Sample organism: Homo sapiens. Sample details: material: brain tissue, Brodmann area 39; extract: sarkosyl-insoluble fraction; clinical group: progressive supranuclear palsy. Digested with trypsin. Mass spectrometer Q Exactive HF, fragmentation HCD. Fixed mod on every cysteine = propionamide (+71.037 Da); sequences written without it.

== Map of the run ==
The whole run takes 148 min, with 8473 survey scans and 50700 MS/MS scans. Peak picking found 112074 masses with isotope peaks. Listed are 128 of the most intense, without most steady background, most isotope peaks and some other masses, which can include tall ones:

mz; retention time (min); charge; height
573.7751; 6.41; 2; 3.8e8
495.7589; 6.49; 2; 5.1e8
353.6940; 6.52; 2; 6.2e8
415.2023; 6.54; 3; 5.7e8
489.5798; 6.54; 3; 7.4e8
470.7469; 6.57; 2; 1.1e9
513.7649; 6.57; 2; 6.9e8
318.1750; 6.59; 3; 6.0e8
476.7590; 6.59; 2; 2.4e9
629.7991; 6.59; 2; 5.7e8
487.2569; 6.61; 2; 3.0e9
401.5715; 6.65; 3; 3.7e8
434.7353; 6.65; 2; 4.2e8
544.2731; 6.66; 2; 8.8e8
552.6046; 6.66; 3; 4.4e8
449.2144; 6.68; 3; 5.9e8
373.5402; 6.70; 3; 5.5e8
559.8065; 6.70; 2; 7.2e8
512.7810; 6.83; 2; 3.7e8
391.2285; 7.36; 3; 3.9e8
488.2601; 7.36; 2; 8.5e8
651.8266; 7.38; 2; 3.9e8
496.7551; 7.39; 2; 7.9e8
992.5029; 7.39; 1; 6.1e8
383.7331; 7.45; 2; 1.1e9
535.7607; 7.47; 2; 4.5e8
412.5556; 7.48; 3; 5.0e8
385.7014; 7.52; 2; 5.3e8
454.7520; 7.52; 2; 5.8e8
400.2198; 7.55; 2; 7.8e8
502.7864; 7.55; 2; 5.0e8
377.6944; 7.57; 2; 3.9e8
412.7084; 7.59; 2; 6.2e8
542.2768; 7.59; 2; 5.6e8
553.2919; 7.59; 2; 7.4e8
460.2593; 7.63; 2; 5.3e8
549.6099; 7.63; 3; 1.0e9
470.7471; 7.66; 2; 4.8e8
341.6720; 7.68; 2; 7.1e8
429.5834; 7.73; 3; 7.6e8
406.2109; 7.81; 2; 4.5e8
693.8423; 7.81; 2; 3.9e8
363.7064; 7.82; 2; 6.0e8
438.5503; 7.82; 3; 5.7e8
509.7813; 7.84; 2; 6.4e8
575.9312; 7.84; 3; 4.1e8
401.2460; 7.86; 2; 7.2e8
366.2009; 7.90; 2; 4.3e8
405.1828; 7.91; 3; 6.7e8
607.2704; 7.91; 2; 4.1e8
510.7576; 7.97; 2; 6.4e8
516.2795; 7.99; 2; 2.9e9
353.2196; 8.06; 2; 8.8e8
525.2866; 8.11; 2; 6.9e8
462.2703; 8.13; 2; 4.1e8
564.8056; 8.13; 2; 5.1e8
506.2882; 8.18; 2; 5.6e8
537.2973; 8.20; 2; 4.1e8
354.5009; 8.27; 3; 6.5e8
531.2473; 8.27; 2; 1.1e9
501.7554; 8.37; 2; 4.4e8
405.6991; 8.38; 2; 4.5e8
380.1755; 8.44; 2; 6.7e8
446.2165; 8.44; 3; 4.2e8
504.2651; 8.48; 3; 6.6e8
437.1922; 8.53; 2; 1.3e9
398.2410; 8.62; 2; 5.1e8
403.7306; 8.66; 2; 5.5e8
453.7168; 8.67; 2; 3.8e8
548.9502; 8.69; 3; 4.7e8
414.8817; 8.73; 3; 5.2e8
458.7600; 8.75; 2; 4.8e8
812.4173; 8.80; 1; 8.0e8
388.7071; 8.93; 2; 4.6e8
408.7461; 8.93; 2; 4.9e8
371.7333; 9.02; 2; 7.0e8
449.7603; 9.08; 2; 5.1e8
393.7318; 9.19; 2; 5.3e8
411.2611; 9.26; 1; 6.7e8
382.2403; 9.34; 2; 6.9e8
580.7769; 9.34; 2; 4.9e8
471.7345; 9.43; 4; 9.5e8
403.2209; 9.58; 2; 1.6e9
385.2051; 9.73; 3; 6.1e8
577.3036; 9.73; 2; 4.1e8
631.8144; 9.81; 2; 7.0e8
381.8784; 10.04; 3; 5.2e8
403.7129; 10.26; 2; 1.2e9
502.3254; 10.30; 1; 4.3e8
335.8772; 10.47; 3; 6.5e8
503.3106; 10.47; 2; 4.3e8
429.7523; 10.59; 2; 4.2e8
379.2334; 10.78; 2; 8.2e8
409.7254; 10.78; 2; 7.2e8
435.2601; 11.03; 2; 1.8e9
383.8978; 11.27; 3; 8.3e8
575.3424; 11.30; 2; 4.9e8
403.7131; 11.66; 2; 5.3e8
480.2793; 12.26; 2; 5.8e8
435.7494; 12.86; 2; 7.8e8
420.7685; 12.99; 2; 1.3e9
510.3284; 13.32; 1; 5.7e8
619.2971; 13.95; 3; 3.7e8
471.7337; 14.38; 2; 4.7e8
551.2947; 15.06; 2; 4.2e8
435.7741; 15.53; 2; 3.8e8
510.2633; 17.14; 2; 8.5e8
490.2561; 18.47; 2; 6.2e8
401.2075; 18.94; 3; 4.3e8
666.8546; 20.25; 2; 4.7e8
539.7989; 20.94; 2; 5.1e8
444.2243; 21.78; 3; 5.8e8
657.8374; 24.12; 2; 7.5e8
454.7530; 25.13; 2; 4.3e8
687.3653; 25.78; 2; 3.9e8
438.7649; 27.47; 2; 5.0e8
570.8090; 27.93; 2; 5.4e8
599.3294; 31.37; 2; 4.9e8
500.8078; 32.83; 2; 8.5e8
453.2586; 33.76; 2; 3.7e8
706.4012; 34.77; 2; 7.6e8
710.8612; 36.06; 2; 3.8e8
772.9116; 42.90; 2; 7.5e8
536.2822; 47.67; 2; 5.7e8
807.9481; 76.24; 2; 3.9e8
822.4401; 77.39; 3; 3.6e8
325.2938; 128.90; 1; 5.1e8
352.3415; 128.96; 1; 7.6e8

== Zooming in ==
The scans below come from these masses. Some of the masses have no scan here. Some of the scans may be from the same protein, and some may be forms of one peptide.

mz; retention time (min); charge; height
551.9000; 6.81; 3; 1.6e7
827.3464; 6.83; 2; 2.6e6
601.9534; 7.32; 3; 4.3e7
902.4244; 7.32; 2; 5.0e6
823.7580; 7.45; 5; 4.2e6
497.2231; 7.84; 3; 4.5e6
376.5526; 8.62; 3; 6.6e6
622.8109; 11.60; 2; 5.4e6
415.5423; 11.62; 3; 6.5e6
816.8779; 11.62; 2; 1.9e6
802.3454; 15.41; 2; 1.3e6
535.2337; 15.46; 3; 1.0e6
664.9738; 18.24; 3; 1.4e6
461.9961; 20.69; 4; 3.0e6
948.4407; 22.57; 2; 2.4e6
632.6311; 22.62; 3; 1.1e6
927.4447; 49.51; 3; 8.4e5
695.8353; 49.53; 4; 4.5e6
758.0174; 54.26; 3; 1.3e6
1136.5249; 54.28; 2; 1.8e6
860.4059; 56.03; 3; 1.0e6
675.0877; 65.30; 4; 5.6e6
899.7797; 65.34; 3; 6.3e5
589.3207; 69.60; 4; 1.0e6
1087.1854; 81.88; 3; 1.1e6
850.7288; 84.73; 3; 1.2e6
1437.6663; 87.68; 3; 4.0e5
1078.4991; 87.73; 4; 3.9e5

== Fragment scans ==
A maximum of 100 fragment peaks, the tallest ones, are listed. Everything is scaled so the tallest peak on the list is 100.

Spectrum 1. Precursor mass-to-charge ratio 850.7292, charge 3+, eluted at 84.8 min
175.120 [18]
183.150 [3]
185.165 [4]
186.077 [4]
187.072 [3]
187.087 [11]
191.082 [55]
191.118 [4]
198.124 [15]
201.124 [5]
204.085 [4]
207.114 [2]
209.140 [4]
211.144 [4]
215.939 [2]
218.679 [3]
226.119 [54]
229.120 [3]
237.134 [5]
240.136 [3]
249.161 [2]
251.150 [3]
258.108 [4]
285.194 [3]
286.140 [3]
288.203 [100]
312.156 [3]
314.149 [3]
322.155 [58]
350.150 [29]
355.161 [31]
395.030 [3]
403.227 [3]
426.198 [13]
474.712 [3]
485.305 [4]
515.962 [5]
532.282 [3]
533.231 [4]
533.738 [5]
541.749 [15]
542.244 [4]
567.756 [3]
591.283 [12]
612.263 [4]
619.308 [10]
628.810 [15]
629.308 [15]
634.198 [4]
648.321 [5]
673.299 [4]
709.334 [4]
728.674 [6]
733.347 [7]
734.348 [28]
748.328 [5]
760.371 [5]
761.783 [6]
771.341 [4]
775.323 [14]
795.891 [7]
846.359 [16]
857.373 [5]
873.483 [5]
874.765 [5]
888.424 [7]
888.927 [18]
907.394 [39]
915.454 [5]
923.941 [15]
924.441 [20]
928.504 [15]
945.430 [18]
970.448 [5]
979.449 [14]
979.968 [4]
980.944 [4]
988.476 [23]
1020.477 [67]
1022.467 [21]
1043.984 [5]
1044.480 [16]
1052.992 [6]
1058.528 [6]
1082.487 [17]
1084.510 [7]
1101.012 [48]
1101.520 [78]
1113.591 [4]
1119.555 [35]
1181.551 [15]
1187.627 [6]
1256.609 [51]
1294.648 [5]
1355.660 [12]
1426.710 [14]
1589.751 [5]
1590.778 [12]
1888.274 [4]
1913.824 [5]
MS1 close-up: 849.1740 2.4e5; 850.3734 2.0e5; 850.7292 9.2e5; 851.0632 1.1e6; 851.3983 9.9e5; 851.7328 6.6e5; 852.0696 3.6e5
Peptide call: YWPQEAGEYAVHVLCNSEDIR (99%)
Protein: Filamin-A (FLNA, P21333)
Marked peaks:
- 175.120: y1
- 288.203: y2
- 403.227: y3
- 532.282: y4
- 619.308: y5
- 733.347: y6
- 907.394: y7
- 1020.477: y8
- 1119.555: y9
- 1256.609: y10
- 628.810: y10 2+
- 1355.660: y11
- 1426.710: y12
- 1589.751: y13
- 888.424: y15 2+
- 923.941: y16 2+
- 988.476: y17 2+
- 1101.012: y19 2+
- 734.348: y19 3+
- 350.150: b2
- 1101.520: y9-H2O
- 979.449: y17-H2O 2+
- 979.968: y17-NH3 2+
- 1043.984: y18-NH3 2+
- 322.155: a2
- 187.072: int(GE)
- 198.124: int(PQ-CO)
- 201.124: int(DI-CO)
- 209.140: int(VH-CO)
- 226.119: int(PQ)
- 229.120: int(DI)
- 237.134: int(VH)
- 258.108: int(QE)
- 355.161: int(PQE)
- 426.198: int(PQEA)
- 612.263: int(PQEAGE)
- 629.308: y10 2+ iso1
- 924.441: y16 2+ iso1

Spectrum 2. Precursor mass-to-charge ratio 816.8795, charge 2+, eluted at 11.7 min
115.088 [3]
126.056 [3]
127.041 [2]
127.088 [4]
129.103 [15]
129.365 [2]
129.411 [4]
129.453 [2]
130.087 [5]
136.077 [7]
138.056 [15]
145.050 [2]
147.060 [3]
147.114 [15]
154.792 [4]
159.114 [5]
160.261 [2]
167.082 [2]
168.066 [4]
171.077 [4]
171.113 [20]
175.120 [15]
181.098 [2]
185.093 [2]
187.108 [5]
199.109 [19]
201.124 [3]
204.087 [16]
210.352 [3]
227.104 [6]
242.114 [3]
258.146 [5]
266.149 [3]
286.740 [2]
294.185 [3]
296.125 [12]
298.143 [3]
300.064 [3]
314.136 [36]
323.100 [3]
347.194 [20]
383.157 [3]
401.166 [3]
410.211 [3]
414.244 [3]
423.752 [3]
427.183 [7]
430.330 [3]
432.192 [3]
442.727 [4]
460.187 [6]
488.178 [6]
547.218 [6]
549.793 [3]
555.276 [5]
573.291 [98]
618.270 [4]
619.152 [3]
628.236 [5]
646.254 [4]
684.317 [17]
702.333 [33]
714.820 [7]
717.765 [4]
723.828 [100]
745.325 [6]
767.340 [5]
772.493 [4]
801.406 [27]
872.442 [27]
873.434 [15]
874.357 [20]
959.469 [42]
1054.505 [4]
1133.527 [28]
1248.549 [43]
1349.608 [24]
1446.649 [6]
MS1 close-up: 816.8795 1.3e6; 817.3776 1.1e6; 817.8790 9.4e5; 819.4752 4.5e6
Peptide call: VSPTDCSAVEPEAEK (99%)
Protein: Histidine-rich glycoprotein (HRG, P04196)
Marked peaks:
- 147.114: y1
- 347.194: y3
- 573.291: y5
- 702.333: y6
- 801.406: y7
- 872.442: y8
- 959.469: y9
- 1133.527: y10
- 1248.549: y11
- 1349.608: y12
- 1446.649: y13
- 723.828: y13 2+
- 767.340: y14 2+
- 187.108: b2
- 129.103: y1-H2O
- 130.087: y1-NH3
- 258.146: y2-H2O
- 555.276: y5-H2O
- 684.317: y6-H2O
- 714.820: y13-H2O 2+
- 266.149: b3-H2O
- 159.114: a2
- 167.082: int(SP-H2O)
- 171.113: int(AV)
- 181.098: int(PT-H2O)
- 185.093: int(SP)
- 199.109: int(PT)
- 227.104: int(EP)
- 296.125: int(PTD-H2O)
- 298.143: int(PEA)
- 314.136: int(PTD)
- 401.166: int(SPTD)
- 427.183: int(EPEA)
- 432.192: int(CSAV)
- 646.254: int(PTDCSA)

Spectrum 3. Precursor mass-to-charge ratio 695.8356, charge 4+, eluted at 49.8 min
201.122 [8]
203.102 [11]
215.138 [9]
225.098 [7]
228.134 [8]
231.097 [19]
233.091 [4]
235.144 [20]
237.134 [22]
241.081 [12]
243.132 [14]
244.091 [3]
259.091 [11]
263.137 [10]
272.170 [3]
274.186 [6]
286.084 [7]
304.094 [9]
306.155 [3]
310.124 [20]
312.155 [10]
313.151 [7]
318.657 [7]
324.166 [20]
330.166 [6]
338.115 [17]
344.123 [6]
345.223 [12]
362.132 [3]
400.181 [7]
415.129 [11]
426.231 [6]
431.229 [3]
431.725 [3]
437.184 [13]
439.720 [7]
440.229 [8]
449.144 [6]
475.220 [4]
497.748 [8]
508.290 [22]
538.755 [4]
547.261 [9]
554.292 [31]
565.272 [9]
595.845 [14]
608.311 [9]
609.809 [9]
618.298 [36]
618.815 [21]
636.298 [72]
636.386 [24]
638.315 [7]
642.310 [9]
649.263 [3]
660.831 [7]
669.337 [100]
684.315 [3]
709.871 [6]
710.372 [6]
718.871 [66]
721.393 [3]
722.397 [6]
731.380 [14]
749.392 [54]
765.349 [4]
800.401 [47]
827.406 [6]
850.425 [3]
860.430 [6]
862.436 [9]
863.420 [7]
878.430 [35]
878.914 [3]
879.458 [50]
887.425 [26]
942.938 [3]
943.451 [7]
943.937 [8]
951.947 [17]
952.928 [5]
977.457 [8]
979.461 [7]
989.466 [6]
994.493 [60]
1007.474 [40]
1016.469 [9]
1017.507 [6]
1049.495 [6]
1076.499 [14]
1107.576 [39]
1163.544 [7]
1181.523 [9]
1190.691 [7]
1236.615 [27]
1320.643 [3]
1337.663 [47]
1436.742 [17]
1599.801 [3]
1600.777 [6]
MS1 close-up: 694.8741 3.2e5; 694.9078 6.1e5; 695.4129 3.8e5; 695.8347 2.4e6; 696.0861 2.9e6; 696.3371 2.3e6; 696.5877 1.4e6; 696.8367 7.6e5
Peptide call: VHSPSGALEECYVTEIDQDKYAVR (98%)
Protein: Filamin-A (FLNA, P21333)
Marked peaks:
- 274.186: y2
- 345.223: y3
- 508.290: y4
- 636.386: y5
- 879.458: y7
- 994.493: y8
- 497.748: y8 2+
- 1107.576: y9
- 554.292: y9 2+
- 1236.615: y10
- 618.815: y10 2+
- 1337.663: y11
- 669.337: y11 2+
- 1436.742: y12
- 718.871: y12 2+
- 1599.801: y13
- 800.401: y13 2+
- 887.425: y14 2+
- 951.947: y15 2+
- 1016.469: y16 2+
- 237.134: b2
- 324.166: b3
- 565.272: b6
- 318.657: b7 2+
- 749.392: b8
- 878.430: b9
- 439.720: b9 2+
- 1007.474: b10
- 1181.523: b11
- 862.436: y7-NH3
- 431.229: y7-H2O 2+
- 431.725: y7-NH3 2+
- 977.457: y8-NH3
- 609.809: y10-H2O 2+
- 1320.643: y11-NH3
- 709.871: y12-H2O 2+
- 878.914: y14-NH3 2+
- 942.938: y15-H2O 2+
- 306.155: b3-H2O
- 547.261: b6-H2O
- 618.298: b7-H2O
- 731.380: b8-H2O
- 860.430: b9-H2O
- 989.466: b10-H2O
- 721.393: a8
- 201.122: int(VT)
- 203.102: int(TE-CO)
- 215.138: int(LE-CO)
- 225.098: int(HS)
- 231.097: int(TE)
- 235.144: int(YV-CO)
- 241.081: int(EE-H2O)
- 243.132: int(LE)
- 244.091: int(DQ)
- 259.091: int(EE)
- 263.137: int(YV)
- 286.084: int(EC-H2O)
- 304.094: int(EC)
- 312.155: int(VTE-H2O)
- 313.151: int(PSGA)
- 330.166: int(VTE)
- 338.115: int(CY)
- 426.231: int(PSGAL)
- 437.184: int(CYV)
- 710.372: y12-H2O 2+ iso1

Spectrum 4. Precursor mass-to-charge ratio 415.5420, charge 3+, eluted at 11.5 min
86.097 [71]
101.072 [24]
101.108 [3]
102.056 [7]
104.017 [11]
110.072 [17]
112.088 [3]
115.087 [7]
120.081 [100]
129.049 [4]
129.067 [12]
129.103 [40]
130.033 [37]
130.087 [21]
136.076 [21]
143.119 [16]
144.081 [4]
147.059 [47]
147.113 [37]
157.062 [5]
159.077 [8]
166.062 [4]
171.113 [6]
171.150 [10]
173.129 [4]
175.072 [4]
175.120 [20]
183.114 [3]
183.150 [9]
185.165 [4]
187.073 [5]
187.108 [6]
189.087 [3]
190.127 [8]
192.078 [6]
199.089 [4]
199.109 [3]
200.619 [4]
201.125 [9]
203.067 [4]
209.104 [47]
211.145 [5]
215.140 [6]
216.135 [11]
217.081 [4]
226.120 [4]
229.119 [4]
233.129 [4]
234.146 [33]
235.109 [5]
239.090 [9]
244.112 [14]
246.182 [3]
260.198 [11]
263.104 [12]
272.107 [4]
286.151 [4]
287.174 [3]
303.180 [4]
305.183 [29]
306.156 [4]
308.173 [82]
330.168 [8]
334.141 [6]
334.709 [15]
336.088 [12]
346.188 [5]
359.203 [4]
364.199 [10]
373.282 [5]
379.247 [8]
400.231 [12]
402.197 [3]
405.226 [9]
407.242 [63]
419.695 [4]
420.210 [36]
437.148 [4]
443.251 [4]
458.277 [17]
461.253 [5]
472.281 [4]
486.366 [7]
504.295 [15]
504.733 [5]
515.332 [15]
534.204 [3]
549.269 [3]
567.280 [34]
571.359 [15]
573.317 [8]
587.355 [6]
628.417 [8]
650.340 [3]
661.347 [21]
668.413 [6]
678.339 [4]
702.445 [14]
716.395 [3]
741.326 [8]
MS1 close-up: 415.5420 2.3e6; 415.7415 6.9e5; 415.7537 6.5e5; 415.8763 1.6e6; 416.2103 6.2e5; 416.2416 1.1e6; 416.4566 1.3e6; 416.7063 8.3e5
Peptide call: AHVVPCFDASK (99%)
Protein: Filamin-A (FLNA, P21333)
Marked peaks:
- 147.113: y1
- 234.146: y2
- 305.183: y3
- 420.210: y4
- 567.280: y5
- 741.326: y6
- 419.695: y7 2+
- 209.104: b2
- 308.173: b3
- 407.242: b4
- 504.295: b5
- 678.339: b6
- 129.103: y1-H2O
- 130.087: y1-NH3
- 216.135: y2-H2O
- 287.174: y3-H2O
- 402.197: y4-H2O
- 549.269: y5-H2O
- 379.247: a4
- 159.077: int(AS)
- 187.073: int(DA)
- 235.109: int(FD-CO)
- 244.112: int(PC-CO)
- 263.104: int(FD)
- 272.107: int(PC)
- 334.141: int(FDA)
- 437.148: int(CFD)
- 534.204: int(PCFD)
- 101.108: imm(K)
- 110.072: imm(H)
- 120.081: imm(F)

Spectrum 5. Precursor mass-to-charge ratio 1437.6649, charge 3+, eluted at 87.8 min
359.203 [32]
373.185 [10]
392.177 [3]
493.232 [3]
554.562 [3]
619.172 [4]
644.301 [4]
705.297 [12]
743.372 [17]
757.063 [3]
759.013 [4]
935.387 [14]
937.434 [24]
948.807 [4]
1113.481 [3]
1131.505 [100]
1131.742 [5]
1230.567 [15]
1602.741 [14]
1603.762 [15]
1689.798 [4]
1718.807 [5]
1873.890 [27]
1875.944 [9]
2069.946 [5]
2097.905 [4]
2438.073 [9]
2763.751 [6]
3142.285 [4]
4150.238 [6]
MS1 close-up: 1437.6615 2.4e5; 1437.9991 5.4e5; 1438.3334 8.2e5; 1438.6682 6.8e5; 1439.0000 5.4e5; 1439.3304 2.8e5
Peptide call: VEYTPYEEGLHSVDVTYDGSPVPSSPFQVPVTEGCDPSR (90%)
Protein: Filamin-A (FLNA, P21333)
Marked peaks:
- 359.203: y3
- 705.297: y6
- 935.387: y8
- 1131.505: y10
- 1230.567: y11
- 1602.741: y14
- 1689.798: y15
- 1873.890: y17
- 937.434: y17 2+
- 392.177: b3
- 493.232: b4
- 1718.807: b15
- 2097.905: b18
- 2438.073: b22
- 1113.481: y10-H2O
- 373.185: int(PFQ)
- 644.301: int(PSSPFQ)

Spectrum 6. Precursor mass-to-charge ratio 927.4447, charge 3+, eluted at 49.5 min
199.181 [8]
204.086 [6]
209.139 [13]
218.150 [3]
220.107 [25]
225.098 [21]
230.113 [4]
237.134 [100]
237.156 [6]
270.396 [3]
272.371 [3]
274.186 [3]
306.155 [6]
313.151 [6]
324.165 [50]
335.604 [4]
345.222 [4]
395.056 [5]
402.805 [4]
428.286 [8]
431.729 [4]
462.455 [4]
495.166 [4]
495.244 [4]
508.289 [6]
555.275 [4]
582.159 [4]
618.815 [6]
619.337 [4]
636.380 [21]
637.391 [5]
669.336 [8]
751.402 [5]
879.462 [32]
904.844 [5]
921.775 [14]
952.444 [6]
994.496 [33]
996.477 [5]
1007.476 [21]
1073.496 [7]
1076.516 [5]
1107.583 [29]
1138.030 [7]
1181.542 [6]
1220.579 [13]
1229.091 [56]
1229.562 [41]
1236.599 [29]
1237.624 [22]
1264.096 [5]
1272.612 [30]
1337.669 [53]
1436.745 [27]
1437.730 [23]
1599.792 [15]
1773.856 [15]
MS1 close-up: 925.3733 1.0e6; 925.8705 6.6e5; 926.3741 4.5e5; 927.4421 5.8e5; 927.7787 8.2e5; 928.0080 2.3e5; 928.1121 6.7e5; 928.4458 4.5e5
Same neutral mass as scan 3, at another charge and at about the same time. Shared peaks include scan 3's y8, y9, y10, y10 2+, y11, y11 2+, y12 and y13.
Peptide call: VHSPSGALEECYVTEIDQDKYAVR (99%)
Protein: Filamin-A (FLNA, P21333)
Marked peaks:
- 274.186: y2
- 345.222: y3
- 508.289: y4
- 636.380: y5
- 751.402: y6
- 879.462: y7
- 994.496: y8
- 1107.583: y9
- 1236.599: y10
- 618.815: y10 2+
- 1337.669: y11
- 669.336: y11 2+
- 1436.745: y12
- 1599.792: y13
- 1773.856: y14
- 1229.091: y21 2+
- 1272.612: y22 2+
- 237.134: b2
- 324.165: b3
- 1007.476: b10
- 1181.542: b11
- 431.729: y7-NH3 2+
- 1220.579: y21-NH3 2+
- 1264.096: y22-NH3 2+
- 306.155: b3-H2O
- 495.244: b10-H2O 2+
- 209.139: a2
- 921.775: p-NH3 3+
- 225.098: int(HS)
- 313.151: int(PSGA)
- 555.275: int(PSGALE)

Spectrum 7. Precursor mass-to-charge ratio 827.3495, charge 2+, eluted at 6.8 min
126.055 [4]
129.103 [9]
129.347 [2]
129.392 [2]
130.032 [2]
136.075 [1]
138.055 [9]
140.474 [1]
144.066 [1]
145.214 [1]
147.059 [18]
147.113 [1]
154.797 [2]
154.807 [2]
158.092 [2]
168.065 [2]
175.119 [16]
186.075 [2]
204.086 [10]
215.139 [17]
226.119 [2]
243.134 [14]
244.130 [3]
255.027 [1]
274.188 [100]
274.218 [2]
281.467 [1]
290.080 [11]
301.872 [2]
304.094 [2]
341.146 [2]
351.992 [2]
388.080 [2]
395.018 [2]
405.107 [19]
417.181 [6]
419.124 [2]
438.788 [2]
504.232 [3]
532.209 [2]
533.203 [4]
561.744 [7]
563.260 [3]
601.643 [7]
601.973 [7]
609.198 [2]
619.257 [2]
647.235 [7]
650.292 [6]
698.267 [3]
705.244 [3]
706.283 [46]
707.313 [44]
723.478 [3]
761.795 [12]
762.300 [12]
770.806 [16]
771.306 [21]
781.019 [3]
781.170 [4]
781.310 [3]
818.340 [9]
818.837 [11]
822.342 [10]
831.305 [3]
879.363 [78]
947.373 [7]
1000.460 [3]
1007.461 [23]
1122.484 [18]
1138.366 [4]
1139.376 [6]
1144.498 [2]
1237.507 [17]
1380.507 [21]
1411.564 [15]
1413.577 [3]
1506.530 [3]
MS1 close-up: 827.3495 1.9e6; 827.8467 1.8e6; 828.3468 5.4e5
Peptide call: IECDDKGDGSCDVR (99%)
Protein: Filamin-A (FLNA, P21333) (or a close relative)
Marked peaks:
- 175.119: y1
- 274.188: y2
- 563.260: y4
- 650.292: y5
- 707.313: y6
- 822.342: y7
- 879.363: y8
- 1007.461: y9
- 504.232: y9 2+
- 1122.484: y10
- 561.744: y10 2+
- 1237.507: y11
- 619.257: y11 2+
- 1411.564: y12
- 706.283: y12 2+
- 770.806: y13 2+
- 243.134: b2
- 417.181: b3
- 532.209: b4
- 647.235: b5
- 947.373: b8
- 1380.507: b12
- 158.092: y1-NH3
- 761.795: y13-H2O 2+
- 762.300: y13-NH3 2+
- 215.139: a2
- 818.340: p-H2O 2+
- 818.837: p-NH3 2+
- 244.130: int(DK)
- 290.080: int(CD)
- 304.094: int(EC)
- 405.107: int(CDD)
- 419.124: int(ECD)
- 533.203: int(CDDK)
- 771.306: y13 2+ iso1

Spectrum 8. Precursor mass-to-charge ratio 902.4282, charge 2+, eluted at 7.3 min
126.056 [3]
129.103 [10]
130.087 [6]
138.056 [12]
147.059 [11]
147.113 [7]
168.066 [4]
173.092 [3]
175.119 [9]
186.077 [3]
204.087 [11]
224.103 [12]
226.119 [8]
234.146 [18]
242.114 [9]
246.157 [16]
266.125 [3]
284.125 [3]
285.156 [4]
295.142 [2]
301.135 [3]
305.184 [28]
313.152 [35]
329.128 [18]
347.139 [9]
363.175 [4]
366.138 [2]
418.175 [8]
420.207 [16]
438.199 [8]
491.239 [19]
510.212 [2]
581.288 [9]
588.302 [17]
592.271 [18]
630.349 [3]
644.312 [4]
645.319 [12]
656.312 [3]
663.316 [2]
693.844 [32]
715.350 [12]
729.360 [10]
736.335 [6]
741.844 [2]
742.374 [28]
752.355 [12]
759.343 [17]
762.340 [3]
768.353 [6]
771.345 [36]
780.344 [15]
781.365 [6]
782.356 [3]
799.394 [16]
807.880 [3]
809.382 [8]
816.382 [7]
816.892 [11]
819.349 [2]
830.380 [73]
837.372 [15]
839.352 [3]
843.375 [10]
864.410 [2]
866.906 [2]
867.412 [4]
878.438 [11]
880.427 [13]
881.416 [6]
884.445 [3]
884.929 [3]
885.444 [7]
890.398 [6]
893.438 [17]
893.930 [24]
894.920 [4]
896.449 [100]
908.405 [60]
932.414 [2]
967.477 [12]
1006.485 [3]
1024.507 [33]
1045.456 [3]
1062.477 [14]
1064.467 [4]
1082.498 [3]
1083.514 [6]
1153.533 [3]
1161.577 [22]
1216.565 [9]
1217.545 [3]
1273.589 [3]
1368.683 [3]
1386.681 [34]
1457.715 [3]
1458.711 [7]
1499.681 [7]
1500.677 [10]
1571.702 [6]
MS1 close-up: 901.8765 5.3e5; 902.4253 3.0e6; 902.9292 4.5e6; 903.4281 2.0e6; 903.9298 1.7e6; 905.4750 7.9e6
Peptide call: ATCAPQHGAPGPGPADASK (99%)
Protein: Filamin-A (FLNA, P21333)
Marked peaks:
- 147.113: y1
- 234.146: y2
- 305.184: y3
- 420.207: y4
- 491.239: y5
- 588.302: y6
- 645.319: y7
- 742.374: y8
- 799.394: y9
- 896.449: y10
- 967.477: y11
- 1024.507: y12
- 1161.577: y13
- 581.288: y13 2+
- 1386.681: y15
- 693.844: y15 2+
- 1457.715: y16
- 729.360: y16 2+
- 816.382: y17 2+
- 866.906: y18 2+
- 173.092: b2
- 347.139: b3
- 418.175: b4
- 780.344: b7
- 837.372: b8
- 908.405: b9
- 1062.477: b11
- 1216.565: b13
- 1499.681: b16
- 129.103: y1-H2O
- 130.087: y1-NH3
- 782.356: y9-NH3
- 878.438: y10-H2O
- 1006.485: y12-H2O
- 1368.683: y15-H2O
- 807.880: y17-NH3 2+
- 329.128: b3-H2O
- 762.340: b7-H2O
- 819.349: b8-H2O
- 890.398: b9-H2O
- 1045.456: b11-NH3
- 752.355: a7
- 226.119: int(PQ)
- 266.125: int(QH)
- 284.125: int(PAD)
- 363.175: int(PQH)
- 438.199: int(PGPAD)
- 867.412: y18 2+ iso1
- 1500.677: b16 iso1

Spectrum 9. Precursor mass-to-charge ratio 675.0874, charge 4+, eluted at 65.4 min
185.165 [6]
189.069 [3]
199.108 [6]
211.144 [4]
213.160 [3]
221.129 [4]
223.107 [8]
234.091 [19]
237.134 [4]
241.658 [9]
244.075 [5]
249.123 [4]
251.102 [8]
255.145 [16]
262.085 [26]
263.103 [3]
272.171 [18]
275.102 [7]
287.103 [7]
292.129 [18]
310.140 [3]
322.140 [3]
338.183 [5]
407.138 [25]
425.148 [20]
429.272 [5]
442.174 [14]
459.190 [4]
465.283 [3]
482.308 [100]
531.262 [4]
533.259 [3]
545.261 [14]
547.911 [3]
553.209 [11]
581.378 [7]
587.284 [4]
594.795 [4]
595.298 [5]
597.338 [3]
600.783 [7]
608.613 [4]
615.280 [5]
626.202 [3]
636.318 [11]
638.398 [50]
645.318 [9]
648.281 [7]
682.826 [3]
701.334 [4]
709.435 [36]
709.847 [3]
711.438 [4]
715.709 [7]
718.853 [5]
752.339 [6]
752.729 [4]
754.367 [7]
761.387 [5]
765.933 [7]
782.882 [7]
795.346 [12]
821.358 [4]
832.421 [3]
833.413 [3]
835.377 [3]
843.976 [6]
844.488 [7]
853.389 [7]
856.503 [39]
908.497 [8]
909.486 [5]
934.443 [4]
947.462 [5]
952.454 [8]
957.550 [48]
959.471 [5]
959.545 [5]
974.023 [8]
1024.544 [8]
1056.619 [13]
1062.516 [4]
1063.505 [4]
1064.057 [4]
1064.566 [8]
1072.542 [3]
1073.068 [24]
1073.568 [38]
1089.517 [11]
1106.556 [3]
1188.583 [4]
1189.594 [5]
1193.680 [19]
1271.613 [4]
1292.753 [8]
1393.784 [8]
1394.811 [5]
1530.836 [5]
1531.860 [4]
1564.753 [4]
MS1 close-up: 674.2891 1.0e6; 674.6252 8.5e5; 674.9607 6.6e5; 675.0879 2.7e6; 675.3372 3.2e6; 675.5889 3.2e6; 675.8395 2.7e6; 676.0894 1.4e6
Peptide call: CSYQPTMEGVHTVHVTFAGVPIPR (99%)
Protein: Filamin-A (FLNA, P21333)
Marked peaks:
- 272.171: y2
- 482.308: y4
- 241.658: y4 2+
- 581.378: y5
- 638.398: y6
- 709.435: y7
- 856.503: y8
- 957.550: y9
- 1056.619: y10
- 1193.680: y11
- 597.338: y11 2+
- 1292.753: y12
- 1393.784: y13
- 1530.836: y14
- 765.933: y14 2+
- 843.976: y16 2+
- 908.497: y17 2+
- 974.023: y18 2+
- 1024.544: y19 2+
- 1073.068: y20 2+
- 715.709: y20 3+
- 262.085: b2
- 425.148: b3
- 553.209: b4
- 821.358: b14 2+
- 547.911: b14 3+
- 255.145: y2-NH3
- 465.283: y4-NH3
- 1064.057: y20-H2O 2+
- 1064.566: y20-NH3 2+
- 244.075: b2-H2O
- 407.138: b3-H2O
- 234.091: a2
- 199.108: int(PT)
- 211.144: int(PI)
- 221.129: int(TF-CO)
- 223.107: int(SY-CO)
- 237.134: int(VH)
- 249.123: int(TF)
- 251.102: int(SY)
- 292.129: int(YQ)
- 338.183: int(VHT)
- 459.190: int(PTME)
- 615.280: int(PTMEGV)
- 1073.568: y20 2+ iso1

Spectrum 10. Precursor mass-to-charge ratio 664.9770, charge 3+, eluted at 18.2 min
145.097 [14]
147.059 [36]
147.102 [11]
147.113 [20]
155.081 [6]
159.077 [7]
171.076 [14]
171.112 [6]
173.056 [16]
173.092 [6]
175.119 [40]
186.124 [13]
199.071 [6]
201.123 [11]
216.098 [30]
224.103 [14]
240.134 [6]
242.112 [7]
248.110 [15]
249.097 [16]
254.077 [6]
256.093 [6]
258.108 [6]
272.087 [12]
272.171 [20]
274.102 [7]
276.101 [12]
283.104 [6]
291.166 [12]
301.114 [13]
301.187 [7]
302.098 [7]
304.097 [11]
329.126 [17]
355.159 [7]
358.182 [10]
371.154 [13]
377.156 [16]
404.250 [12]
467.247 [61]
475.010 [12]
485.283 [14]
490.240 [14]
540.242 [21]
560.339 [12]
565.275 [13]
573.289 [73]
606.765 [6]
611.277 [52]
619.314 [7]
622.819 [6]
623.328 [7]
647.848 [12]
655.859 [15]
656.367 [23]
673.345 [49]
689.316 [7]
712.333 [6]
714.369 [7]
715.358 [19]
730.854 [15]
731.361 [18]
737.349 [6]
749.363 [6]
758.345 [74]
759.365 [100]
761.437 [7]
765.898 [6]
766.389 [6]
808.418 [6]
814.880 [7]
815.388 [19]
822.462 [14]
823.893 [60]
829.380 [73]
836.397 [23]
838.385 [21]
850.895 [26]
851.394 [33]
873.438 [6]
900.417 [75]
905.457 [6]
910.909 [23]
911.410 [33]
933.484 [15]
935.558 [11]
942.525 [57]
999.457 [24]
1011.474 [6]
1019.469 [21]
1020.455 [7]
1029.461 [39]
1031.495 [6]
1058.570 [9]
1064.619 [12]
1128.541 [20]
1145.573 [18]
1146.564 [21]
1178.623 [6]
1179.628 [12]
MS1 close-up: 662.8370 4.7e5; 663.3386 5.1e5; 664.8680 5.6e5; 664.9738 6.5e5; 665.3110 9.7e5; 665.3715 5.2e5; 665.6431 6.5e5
Peptide call: ATCEGDTVPDFQETRPR (99%)
Protein: Isoform 2 of Endophilin-B2 (SH3GLB2, Q9NR46-2)
Marked peaks:
- 175.119: y1
- 272.171: y2
- 933.484: y7
- 467.247: y7 2+
- 1145.573: y9
- 573.289: y9 2+
- 622.819: y10 2+
- 673.345: y11 2+
- 730.854: y12 2+
- 759.365: y13 2+
- 823.893: y14 2+
- 910.909: y15 2+
- 173.092: b2
- 1031.495: y8-NH3
- 1128.541: y9-NH3
- 814.880: y14-H2O 2+
- 815.388: y14-NH3 2+
- 155.081: b2-H2O
- 329.126: b3-H2O
- 145.097: a2
- 256.093: int(GDT-H2O)
- 274.102: int(GDT)
- 302.098: int(EGD)
- 731.361: y12 2+ iso1
- 911.410: y15 2+ iso1
Further peaks fit a co-eluting peptide: QHQLYVGVLGSK, charge 2, m/z 664.87; its peaks: y1 147.113, y3 291.166, y4 404.250, y6 560.339, y9 935.558

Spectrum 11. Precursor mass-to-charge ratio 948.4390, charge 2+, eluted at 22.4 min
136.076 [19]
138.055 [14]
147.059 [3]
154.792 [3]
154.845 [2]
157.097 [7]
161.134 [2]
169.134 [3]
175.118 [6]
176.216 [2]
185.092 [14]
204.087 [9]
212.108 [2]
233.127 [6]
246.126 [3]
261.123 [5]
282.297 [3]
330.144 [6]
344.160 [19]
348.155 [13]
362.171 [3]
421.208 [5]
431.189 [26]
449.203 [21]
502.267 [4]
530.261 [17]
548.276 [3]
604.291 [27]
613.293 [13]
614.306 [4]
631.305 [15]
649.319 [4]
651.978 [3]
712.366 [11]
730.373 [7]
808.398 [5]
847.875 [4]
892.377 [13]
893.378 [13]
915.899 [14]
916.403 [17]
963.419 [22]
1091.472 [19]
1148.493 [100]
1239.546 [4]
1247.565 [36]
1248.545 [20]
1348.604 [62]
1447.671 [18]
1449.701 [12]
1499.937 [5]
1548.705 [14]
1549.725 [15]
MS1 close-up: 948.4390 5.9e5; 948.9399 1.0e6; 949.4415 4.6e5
Peptide call: SPYTVTVGQACNPSACR (99%)
Protein: Filamin-A (FLNA, P21333)
Marked peaks:
- 175.118: y1
- 604.291: y5
- 892.377: y7
- 963.419: y8
- 1091.472: y9
- 1148.493: y10
- 1247.565: y11
- 1348.604: y12
- 1447.671: y13
- 1548.705: y14
- 185.092: b2
- 348.155: b3
- 449.203: b4
- 548.276: b5
- 649.319: b6
- 847.875: y15-NH3 2+
- 330.144: b3-H2O
- 431.189: b4-H2O
- 530.261: b5-H2O
- 631.305: b6-H2O
- 730.373: b7-H2O
- 157.097: a2
- 421.208: a4
- 233.127: int(PY-CO)
- 261.123: int(PY)
- 344.160: int(PYT-H2O)
- 362.171: int(PYT)
- 136.076: imm(Y)
- 893.378: y7 iso1

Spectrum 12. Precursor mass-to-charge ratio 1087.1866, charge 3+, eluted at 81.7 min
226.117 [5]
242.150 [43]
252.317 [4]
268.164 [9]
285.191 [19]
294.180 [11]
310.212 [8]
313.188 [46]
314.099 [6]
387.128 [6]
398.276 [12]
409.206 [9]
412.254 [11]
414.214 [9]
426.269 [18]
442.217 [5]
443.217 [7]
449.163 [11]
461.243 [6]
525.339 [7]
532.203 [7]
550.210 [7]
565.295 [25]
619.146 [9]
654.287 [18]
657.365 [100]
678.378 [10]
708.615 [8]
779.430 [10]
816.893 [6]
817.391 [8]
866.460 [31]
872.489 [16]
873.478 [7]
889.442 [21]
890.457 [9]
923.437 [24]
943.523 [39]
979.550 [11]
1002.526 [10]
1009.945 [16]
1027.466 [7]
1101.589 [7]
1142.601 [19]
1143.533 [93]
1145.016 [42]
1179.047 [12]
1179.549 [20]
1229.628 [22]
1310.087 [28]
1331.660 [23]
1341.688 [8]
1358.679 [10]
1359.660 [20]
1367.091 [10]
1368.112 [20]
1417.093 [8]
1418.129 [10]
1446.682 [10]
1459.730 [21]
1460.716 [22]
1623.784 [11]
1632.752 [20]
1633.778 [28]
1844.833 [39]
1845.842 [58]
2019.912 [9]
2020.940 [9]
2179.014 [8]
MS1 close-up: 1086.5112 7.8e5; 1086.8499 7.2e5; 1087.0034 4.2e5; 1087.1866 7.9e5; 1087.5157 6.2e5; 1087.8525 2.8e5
Peptide call: ALGALVDSCAPGLCPDWDSWDASKPVTNAR at M+2 (99%)
Protein: Filamin-A (FLNA, P21333)
Marked peaks:
- 461.243: y4
- 657.365: y6
- 872.489: y8
- 943.523: y9
- 1331.660: y12
- 1446.682: y13
- 1632.752: y14
- 816.893: y14 2+
- 1844.833: y16
- 1009.945: y17 2+
- 1143.533: y20 2+
- 1179.047: y21 2+
- 1367.091: y24 2+
- 242.150: b3
- 313.188: b4
- 426.269: b5
- 525.339: b6
- 285.191: a4
- 398.276: a5
- 226.117: int(APG)
- 268.164: int(PGL)
- 387.128: int(CPD)
- 412.254: int(SKPV)
- 654.287: int(PGLCPD)
- 817.391: y14 2+ iso1
- 1179.549: y21 2+ iso1
- 1845.842: y16 iso1

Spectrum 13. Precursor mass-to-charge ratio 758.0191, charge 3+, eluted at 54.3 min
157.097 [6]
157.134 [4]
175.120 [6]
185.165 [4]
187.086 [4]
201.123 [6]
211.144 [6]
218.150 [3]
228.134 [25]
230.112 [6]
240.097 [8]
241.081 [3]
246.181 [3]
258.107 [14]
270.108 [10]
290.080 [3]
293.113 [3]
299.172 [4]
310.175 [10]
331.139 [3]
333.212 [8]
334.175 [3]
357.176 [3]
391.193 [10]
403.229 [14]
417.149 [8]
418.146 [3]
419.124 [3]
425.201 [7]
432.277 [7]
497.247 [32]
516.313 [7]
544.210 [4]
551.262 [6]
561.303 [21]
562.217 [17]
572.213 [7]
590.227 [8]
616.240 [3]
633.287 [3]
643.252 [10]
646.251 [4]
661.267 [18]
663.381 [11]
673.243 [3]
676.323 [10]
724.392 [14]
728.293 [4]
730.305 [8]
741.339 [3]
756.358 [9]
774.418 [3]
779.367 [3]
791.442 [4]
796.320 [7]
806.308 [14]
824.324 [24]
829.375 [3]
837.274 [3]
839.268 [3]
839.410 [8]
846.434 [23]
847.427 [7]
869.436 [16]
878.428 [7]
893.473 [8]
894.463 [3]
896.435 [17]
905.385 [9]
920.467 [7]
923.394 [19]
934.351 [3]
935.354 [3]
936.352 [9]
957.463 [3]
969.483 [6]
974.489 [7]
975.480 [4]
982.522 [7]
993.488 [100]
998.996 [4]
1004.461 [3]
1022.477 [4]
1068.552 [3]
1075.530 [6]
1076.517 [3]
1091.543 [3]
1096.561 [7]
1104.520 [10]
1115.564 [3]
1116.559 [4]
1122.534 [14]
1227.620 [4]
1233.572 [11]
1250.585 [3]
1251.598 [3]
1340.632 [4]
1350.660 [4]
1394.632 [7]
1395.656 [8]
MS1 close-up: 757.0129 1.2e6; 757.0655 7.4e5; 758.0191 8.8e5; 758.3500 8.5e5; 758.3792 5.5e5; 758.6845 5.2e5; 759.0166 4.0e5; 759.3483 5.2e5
Peptide call: DGSCGVAYVVQEPGDYEVSVK (99%)
Protein: Filamin-A (FLNA, P21333)
Marked peaks:
- 246.181: y2
- 333.212: y3
- 432.277: y4
- 724.392: y6
- 839.410: y7
- 896.435: y8
- 993.488: y9
- 497.247: y9 2+
- 1122.534: y10
- 1250.585: y11
- 590.227: b6
- 661.267: b7
- 824.324: b8
- 923.394: b9
- 1022.477: b10
- 878.428: y8-H2O
- 975.480: y9-H2O
- 1104.520: y10-H2O
- 1233.572: y11-NH3
- 572.213: b6-H2O
- 643.252: b7-H2O
- 806.308: b8-H2O
- 905.385: b9-H2O
- 1004.461: b10-H2O
- 157.097: int(GV)
- 228.134: int(VQ)
- 230.112: int(QE-CO)
- 240.097: int(QE-H2O)
- 258.107: int(QE)
- 270.108: int(PGD)
- 293.113: int(YE)
- 334.175: int(VAY)
- 357.176: int(VQE)
- 562.217: int(PGDYE)
- 1251.598: y11 iso1

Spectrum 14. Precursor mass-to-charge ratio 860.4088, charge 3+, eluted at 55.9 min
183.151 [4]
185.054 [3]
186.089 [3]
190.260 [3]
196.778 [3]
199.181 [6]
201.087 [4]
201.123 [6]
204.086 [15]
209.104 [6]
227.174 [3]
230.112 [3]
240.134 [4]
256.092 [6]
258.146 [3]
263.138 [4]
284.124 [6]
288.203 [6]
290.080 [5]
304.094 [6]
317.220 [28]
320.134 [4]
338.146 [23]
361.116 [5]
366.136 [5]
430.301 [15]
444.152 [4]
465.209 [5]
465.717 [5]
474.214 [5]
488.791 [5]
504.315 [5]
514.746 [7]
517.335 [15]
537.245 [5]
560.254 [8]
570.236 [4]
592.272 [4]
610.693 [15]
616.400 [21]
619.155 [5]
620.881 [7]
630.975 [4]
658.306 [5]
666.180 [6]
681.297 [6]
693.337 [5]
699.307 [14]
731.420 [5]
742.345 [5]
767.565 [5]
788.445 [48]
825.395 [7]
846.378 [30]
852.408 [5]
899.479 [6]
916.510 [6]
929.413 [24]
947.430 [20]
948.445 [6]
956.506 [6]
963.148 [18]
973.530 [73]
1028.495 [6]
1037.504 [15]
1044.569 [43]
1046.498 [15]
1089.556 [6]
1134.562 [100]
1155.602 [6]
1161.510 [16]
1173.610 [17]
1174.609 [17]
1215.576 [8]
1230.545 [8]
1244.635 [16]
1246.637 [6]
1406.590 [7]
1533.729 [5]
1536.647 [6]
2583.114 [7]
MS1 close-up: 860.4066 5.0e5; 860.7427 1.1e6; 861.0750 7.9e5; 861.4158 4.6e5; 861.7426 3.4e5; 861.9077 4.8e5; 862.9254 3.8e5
Peptide call: AHEPTYFTVDCAEAGQGDVSIGIK (99%)
Protein: Filamin-A (FLNA, P21333)
Marked peaks:
- 317.220: y3
- 430.301: y4
- 517.335: y5
- 616.400: y6
- 731.420: y7
- 788.445: y8
- 916.510: y9
- 973.530: y10
- 1044.569: y11
- 1173.610: y12
- 1244.635: y13
- 1533.729: y15
- 209.104: b2
- 338.146: b3
- 699.307: b6
- 846.378: b7
- 947.430: b8
- 474.214: b8 2+
- 1046.498: b9
- 1161.510: b10
- 1406.590: b12
- 899.479: y9-NH3
- 956.506: y10-NH3
- 1155.602: y12-H2O
- 320.134: b3-H2O
- 681.297: b6-H2O
- 929.413: b8-H2O
- 465.209: b8-H2O 2+
- 1028.495: b9-H2O
- 514.746: b9-H2O 2+
- 186.089: int(GQ)
- 201.087: int(AE)
- 201.123: int(TV)
- 240.134: int(SIG-H2O)
- 258.146: int(SIG)
- 290.080: int(DC)
- 361.116: int(DCA)
- 1174.609: y12 iso1

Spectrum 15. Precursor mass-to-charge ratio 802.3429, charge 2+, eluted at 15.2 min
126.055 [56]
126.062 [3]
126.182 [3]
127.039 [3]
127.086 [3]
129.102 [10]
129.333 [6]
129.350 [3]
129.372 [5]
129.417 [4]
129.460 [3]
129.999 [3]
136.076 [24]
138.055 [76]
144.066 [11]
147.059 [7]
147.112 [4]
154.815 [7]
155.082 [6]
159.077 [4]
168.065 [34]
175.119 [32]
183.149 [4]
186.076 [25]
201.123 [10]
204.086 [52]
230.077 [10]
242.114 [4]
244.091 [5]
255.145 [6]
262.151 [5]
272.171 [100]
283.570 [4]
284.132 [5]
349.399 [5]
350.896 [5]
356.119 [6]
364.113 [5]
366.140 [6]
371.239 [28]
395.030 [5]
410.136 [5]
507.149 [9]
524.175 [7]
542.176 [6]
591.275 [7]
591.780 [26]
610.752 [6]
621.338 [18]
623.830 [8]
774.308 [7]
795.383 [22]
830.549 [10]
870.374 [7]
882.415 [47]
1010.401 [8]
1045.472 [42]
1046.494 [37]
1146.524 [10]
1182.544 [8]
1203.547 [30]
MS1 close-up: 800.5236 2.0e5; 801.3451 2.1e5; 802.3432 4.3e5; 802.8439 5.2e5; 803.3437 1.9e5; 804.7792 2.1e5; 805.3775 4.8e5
Peptide call: DNGNGTYSCSYVPR (99%)
Protein: Filamin-A (FLNA, P21333)
Marked peaks:
- 175.119: y1
- 272.171: y2
- 371.239: y3
- 621.338: y5
- 795.383: y6
- 882.415: y7
- 1045.472: y8
- 1146.524: y9
- 1203.547: y10
- 230.077: b2
- 255.145: y2-NH3
- 159.077: int(GT)
- 136.076: imm(Y)

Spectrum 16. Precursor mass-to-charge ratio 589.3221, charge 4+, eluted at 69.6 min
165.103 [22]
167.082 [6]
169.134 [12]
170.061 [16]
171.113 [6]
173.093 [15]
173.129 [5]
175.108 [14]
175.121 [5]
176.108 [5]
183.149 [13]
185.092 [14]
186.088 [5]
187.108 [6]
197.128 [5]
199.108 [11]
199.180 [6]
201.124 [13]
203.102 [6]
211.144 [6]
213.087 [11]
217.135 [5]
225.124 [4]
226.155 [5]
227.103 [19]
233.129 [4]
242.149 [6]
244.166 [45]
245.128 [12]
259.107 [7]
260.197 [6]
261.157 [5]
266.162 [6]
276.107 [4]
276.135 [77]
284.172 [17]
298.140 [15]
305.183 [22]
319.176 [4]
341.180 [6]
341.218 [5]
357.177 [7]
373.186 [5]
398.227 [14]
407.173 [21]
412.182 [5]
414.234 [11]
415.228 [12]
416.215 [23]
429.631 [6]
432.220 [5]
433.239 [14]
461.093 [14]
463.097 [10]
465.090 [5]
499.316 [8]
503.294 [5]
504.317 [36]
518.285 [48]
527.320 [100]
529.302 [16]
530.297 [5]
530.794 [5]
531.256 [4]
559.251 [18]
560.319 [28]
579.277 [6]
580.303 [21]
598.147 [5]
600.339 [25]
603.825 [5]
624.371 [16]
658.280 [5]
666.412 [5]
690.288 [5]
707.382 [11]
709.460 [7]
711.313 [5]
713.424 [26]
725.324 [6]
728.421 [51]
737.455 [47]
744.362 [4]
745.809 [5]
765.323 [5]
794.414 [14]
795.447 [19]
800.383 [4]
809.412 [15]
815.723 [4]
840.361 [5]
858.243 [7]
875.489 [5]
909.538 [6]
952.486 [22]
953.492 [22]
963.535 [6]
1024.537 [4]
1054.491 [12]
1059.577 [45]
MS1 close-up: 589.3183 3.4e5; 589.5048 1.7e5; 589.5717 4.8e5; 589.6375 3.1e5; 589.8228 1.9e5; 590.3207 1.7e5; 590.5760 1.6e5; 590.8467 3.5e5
Peptide call: KGEVLPLPEANFPSFPLPHHK (99%)
Protein: Histidine-rich glycoprotein (HRG, P04196)
Marked peaks:
- 284.172: y2
- 518.285: y4
- 728.421: y6
- 875.489: y7
- 1059.577: y9
- 603.825: y10 2+
- 809.412: y14 2+
- 414.234: b4
- 527.320: b5
- 624.371: b6
- 737.455: b7
- 266.162: y2-H2O
- 298.140: b3-NH3
- 199.108: b4-NH3 2+
- 709.460: a7
- 412.182: int(PEAN)
- 559.251: int(PEANF)
Further peaks fit a co-eluting peptide: FGPYYTEPVIAGLDPK, charge 3, m/z 589.64; its peaks: y2 244.166, y5 529.302, y6 600.339, y7 713.424, y9 909.538, b9 1054.491

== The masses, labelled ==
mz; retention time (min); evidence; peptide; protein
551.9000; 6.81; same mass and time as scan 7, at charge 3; IECDDKGDGSCDVR; FLNA (or a close relative)
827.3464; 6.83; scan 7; IECDDKGDGSCDVR; FLNA (or a close relative)
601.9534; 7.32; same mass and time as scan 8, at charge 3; ATCAPQHGAPGPGPADASK; FLNA
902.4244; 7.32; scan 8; ATCAPQHGAPGPGPADASK; FLNA
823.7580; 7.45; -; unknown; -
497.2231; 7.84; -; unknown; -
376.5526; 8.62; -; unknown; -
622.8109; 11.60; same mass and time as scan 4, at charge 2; AHVVPCFDASK; FLNA
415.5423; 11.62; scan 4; AHVVPCFDASK; FLNA
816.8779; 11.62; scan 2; VSPTDCSAVEPEAEK; HRG
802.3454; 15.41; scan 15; DNGNGTYSCSYVPR; FLNA
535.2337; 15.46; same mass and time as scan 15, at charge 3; DNGNGTYSCSYVPR; FLNA
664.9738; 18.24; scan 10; ATCEGDTVPDFQETRPR; SH3GLB2
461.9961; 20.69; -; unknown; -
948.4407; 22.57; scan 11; SPYTVTVGQACNPSACR; FLNA
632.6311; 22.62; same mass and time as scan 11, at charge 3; SPYTVTVGQACNPSACR; FLNA
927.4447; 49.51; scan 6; VHSPSGALEECYVTEIDQDKYAVR; FLNA
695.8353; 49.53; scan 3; VHSPSGALEECYVTEIDQDKYAVR; FLNA
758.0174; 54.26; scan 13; DGSCGVAYVVQEPGDYEVSVK; FLNA
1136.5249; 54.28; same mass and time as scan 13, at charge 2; DGSCGVAYVVQEPGDYEVSVK; FLNA
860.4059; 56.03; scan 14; AHEPTYFTVDCAEAGQGDVSIGIK; FLNA
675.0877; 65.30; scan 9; CSYQPTMEGVHTVHVTFAGVPIPR; FLNA
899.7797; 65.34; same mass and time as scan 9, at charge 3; CSYQPTMEGVHTVHVTFAGVPIPR; FLNA
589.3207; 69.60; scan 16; KGEVLPLPEANFPSFPLPHHK; HRG
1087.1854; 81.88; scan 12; ALGALVDSCAPGLCPDWDSWDASKPVTNAR at M+2; FLNA
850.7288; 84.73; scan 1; YWPQEAGEYAVHVLCNSEDIR; FLNA
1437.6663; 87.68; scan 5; VEYTPYEEGLHSVDVTYDGSPVPSSPFQVPVTEGCDPSR; FLNA
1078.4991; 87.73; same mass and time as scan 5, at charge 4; VEYTPYEEGLHSVDVTYDGSPVPSSPFQVPVTEGCDPSR; FLNA

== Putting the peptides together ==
- Scans 1, 3, 4, 5, 6, 7, 8, 9, 11, 12, 13, 14 and 15: 12 peptides of Filamin-A (FLNA, P21333). These scans cover residues 197-226, 444-484, 621-655, 725-738, 786-809, 1152-1162, 1319-1357, 2290-2310, 2368-2391 and 2541-2559 of its 2647 residues. 1 of the peptides could also come from a close relative.
- Scans 2 and 16: 2 peptides of Histidine-rich glycoprotein (HRG, P04196). These scans cover residues 19-33 and 466-486 of its 525 residues.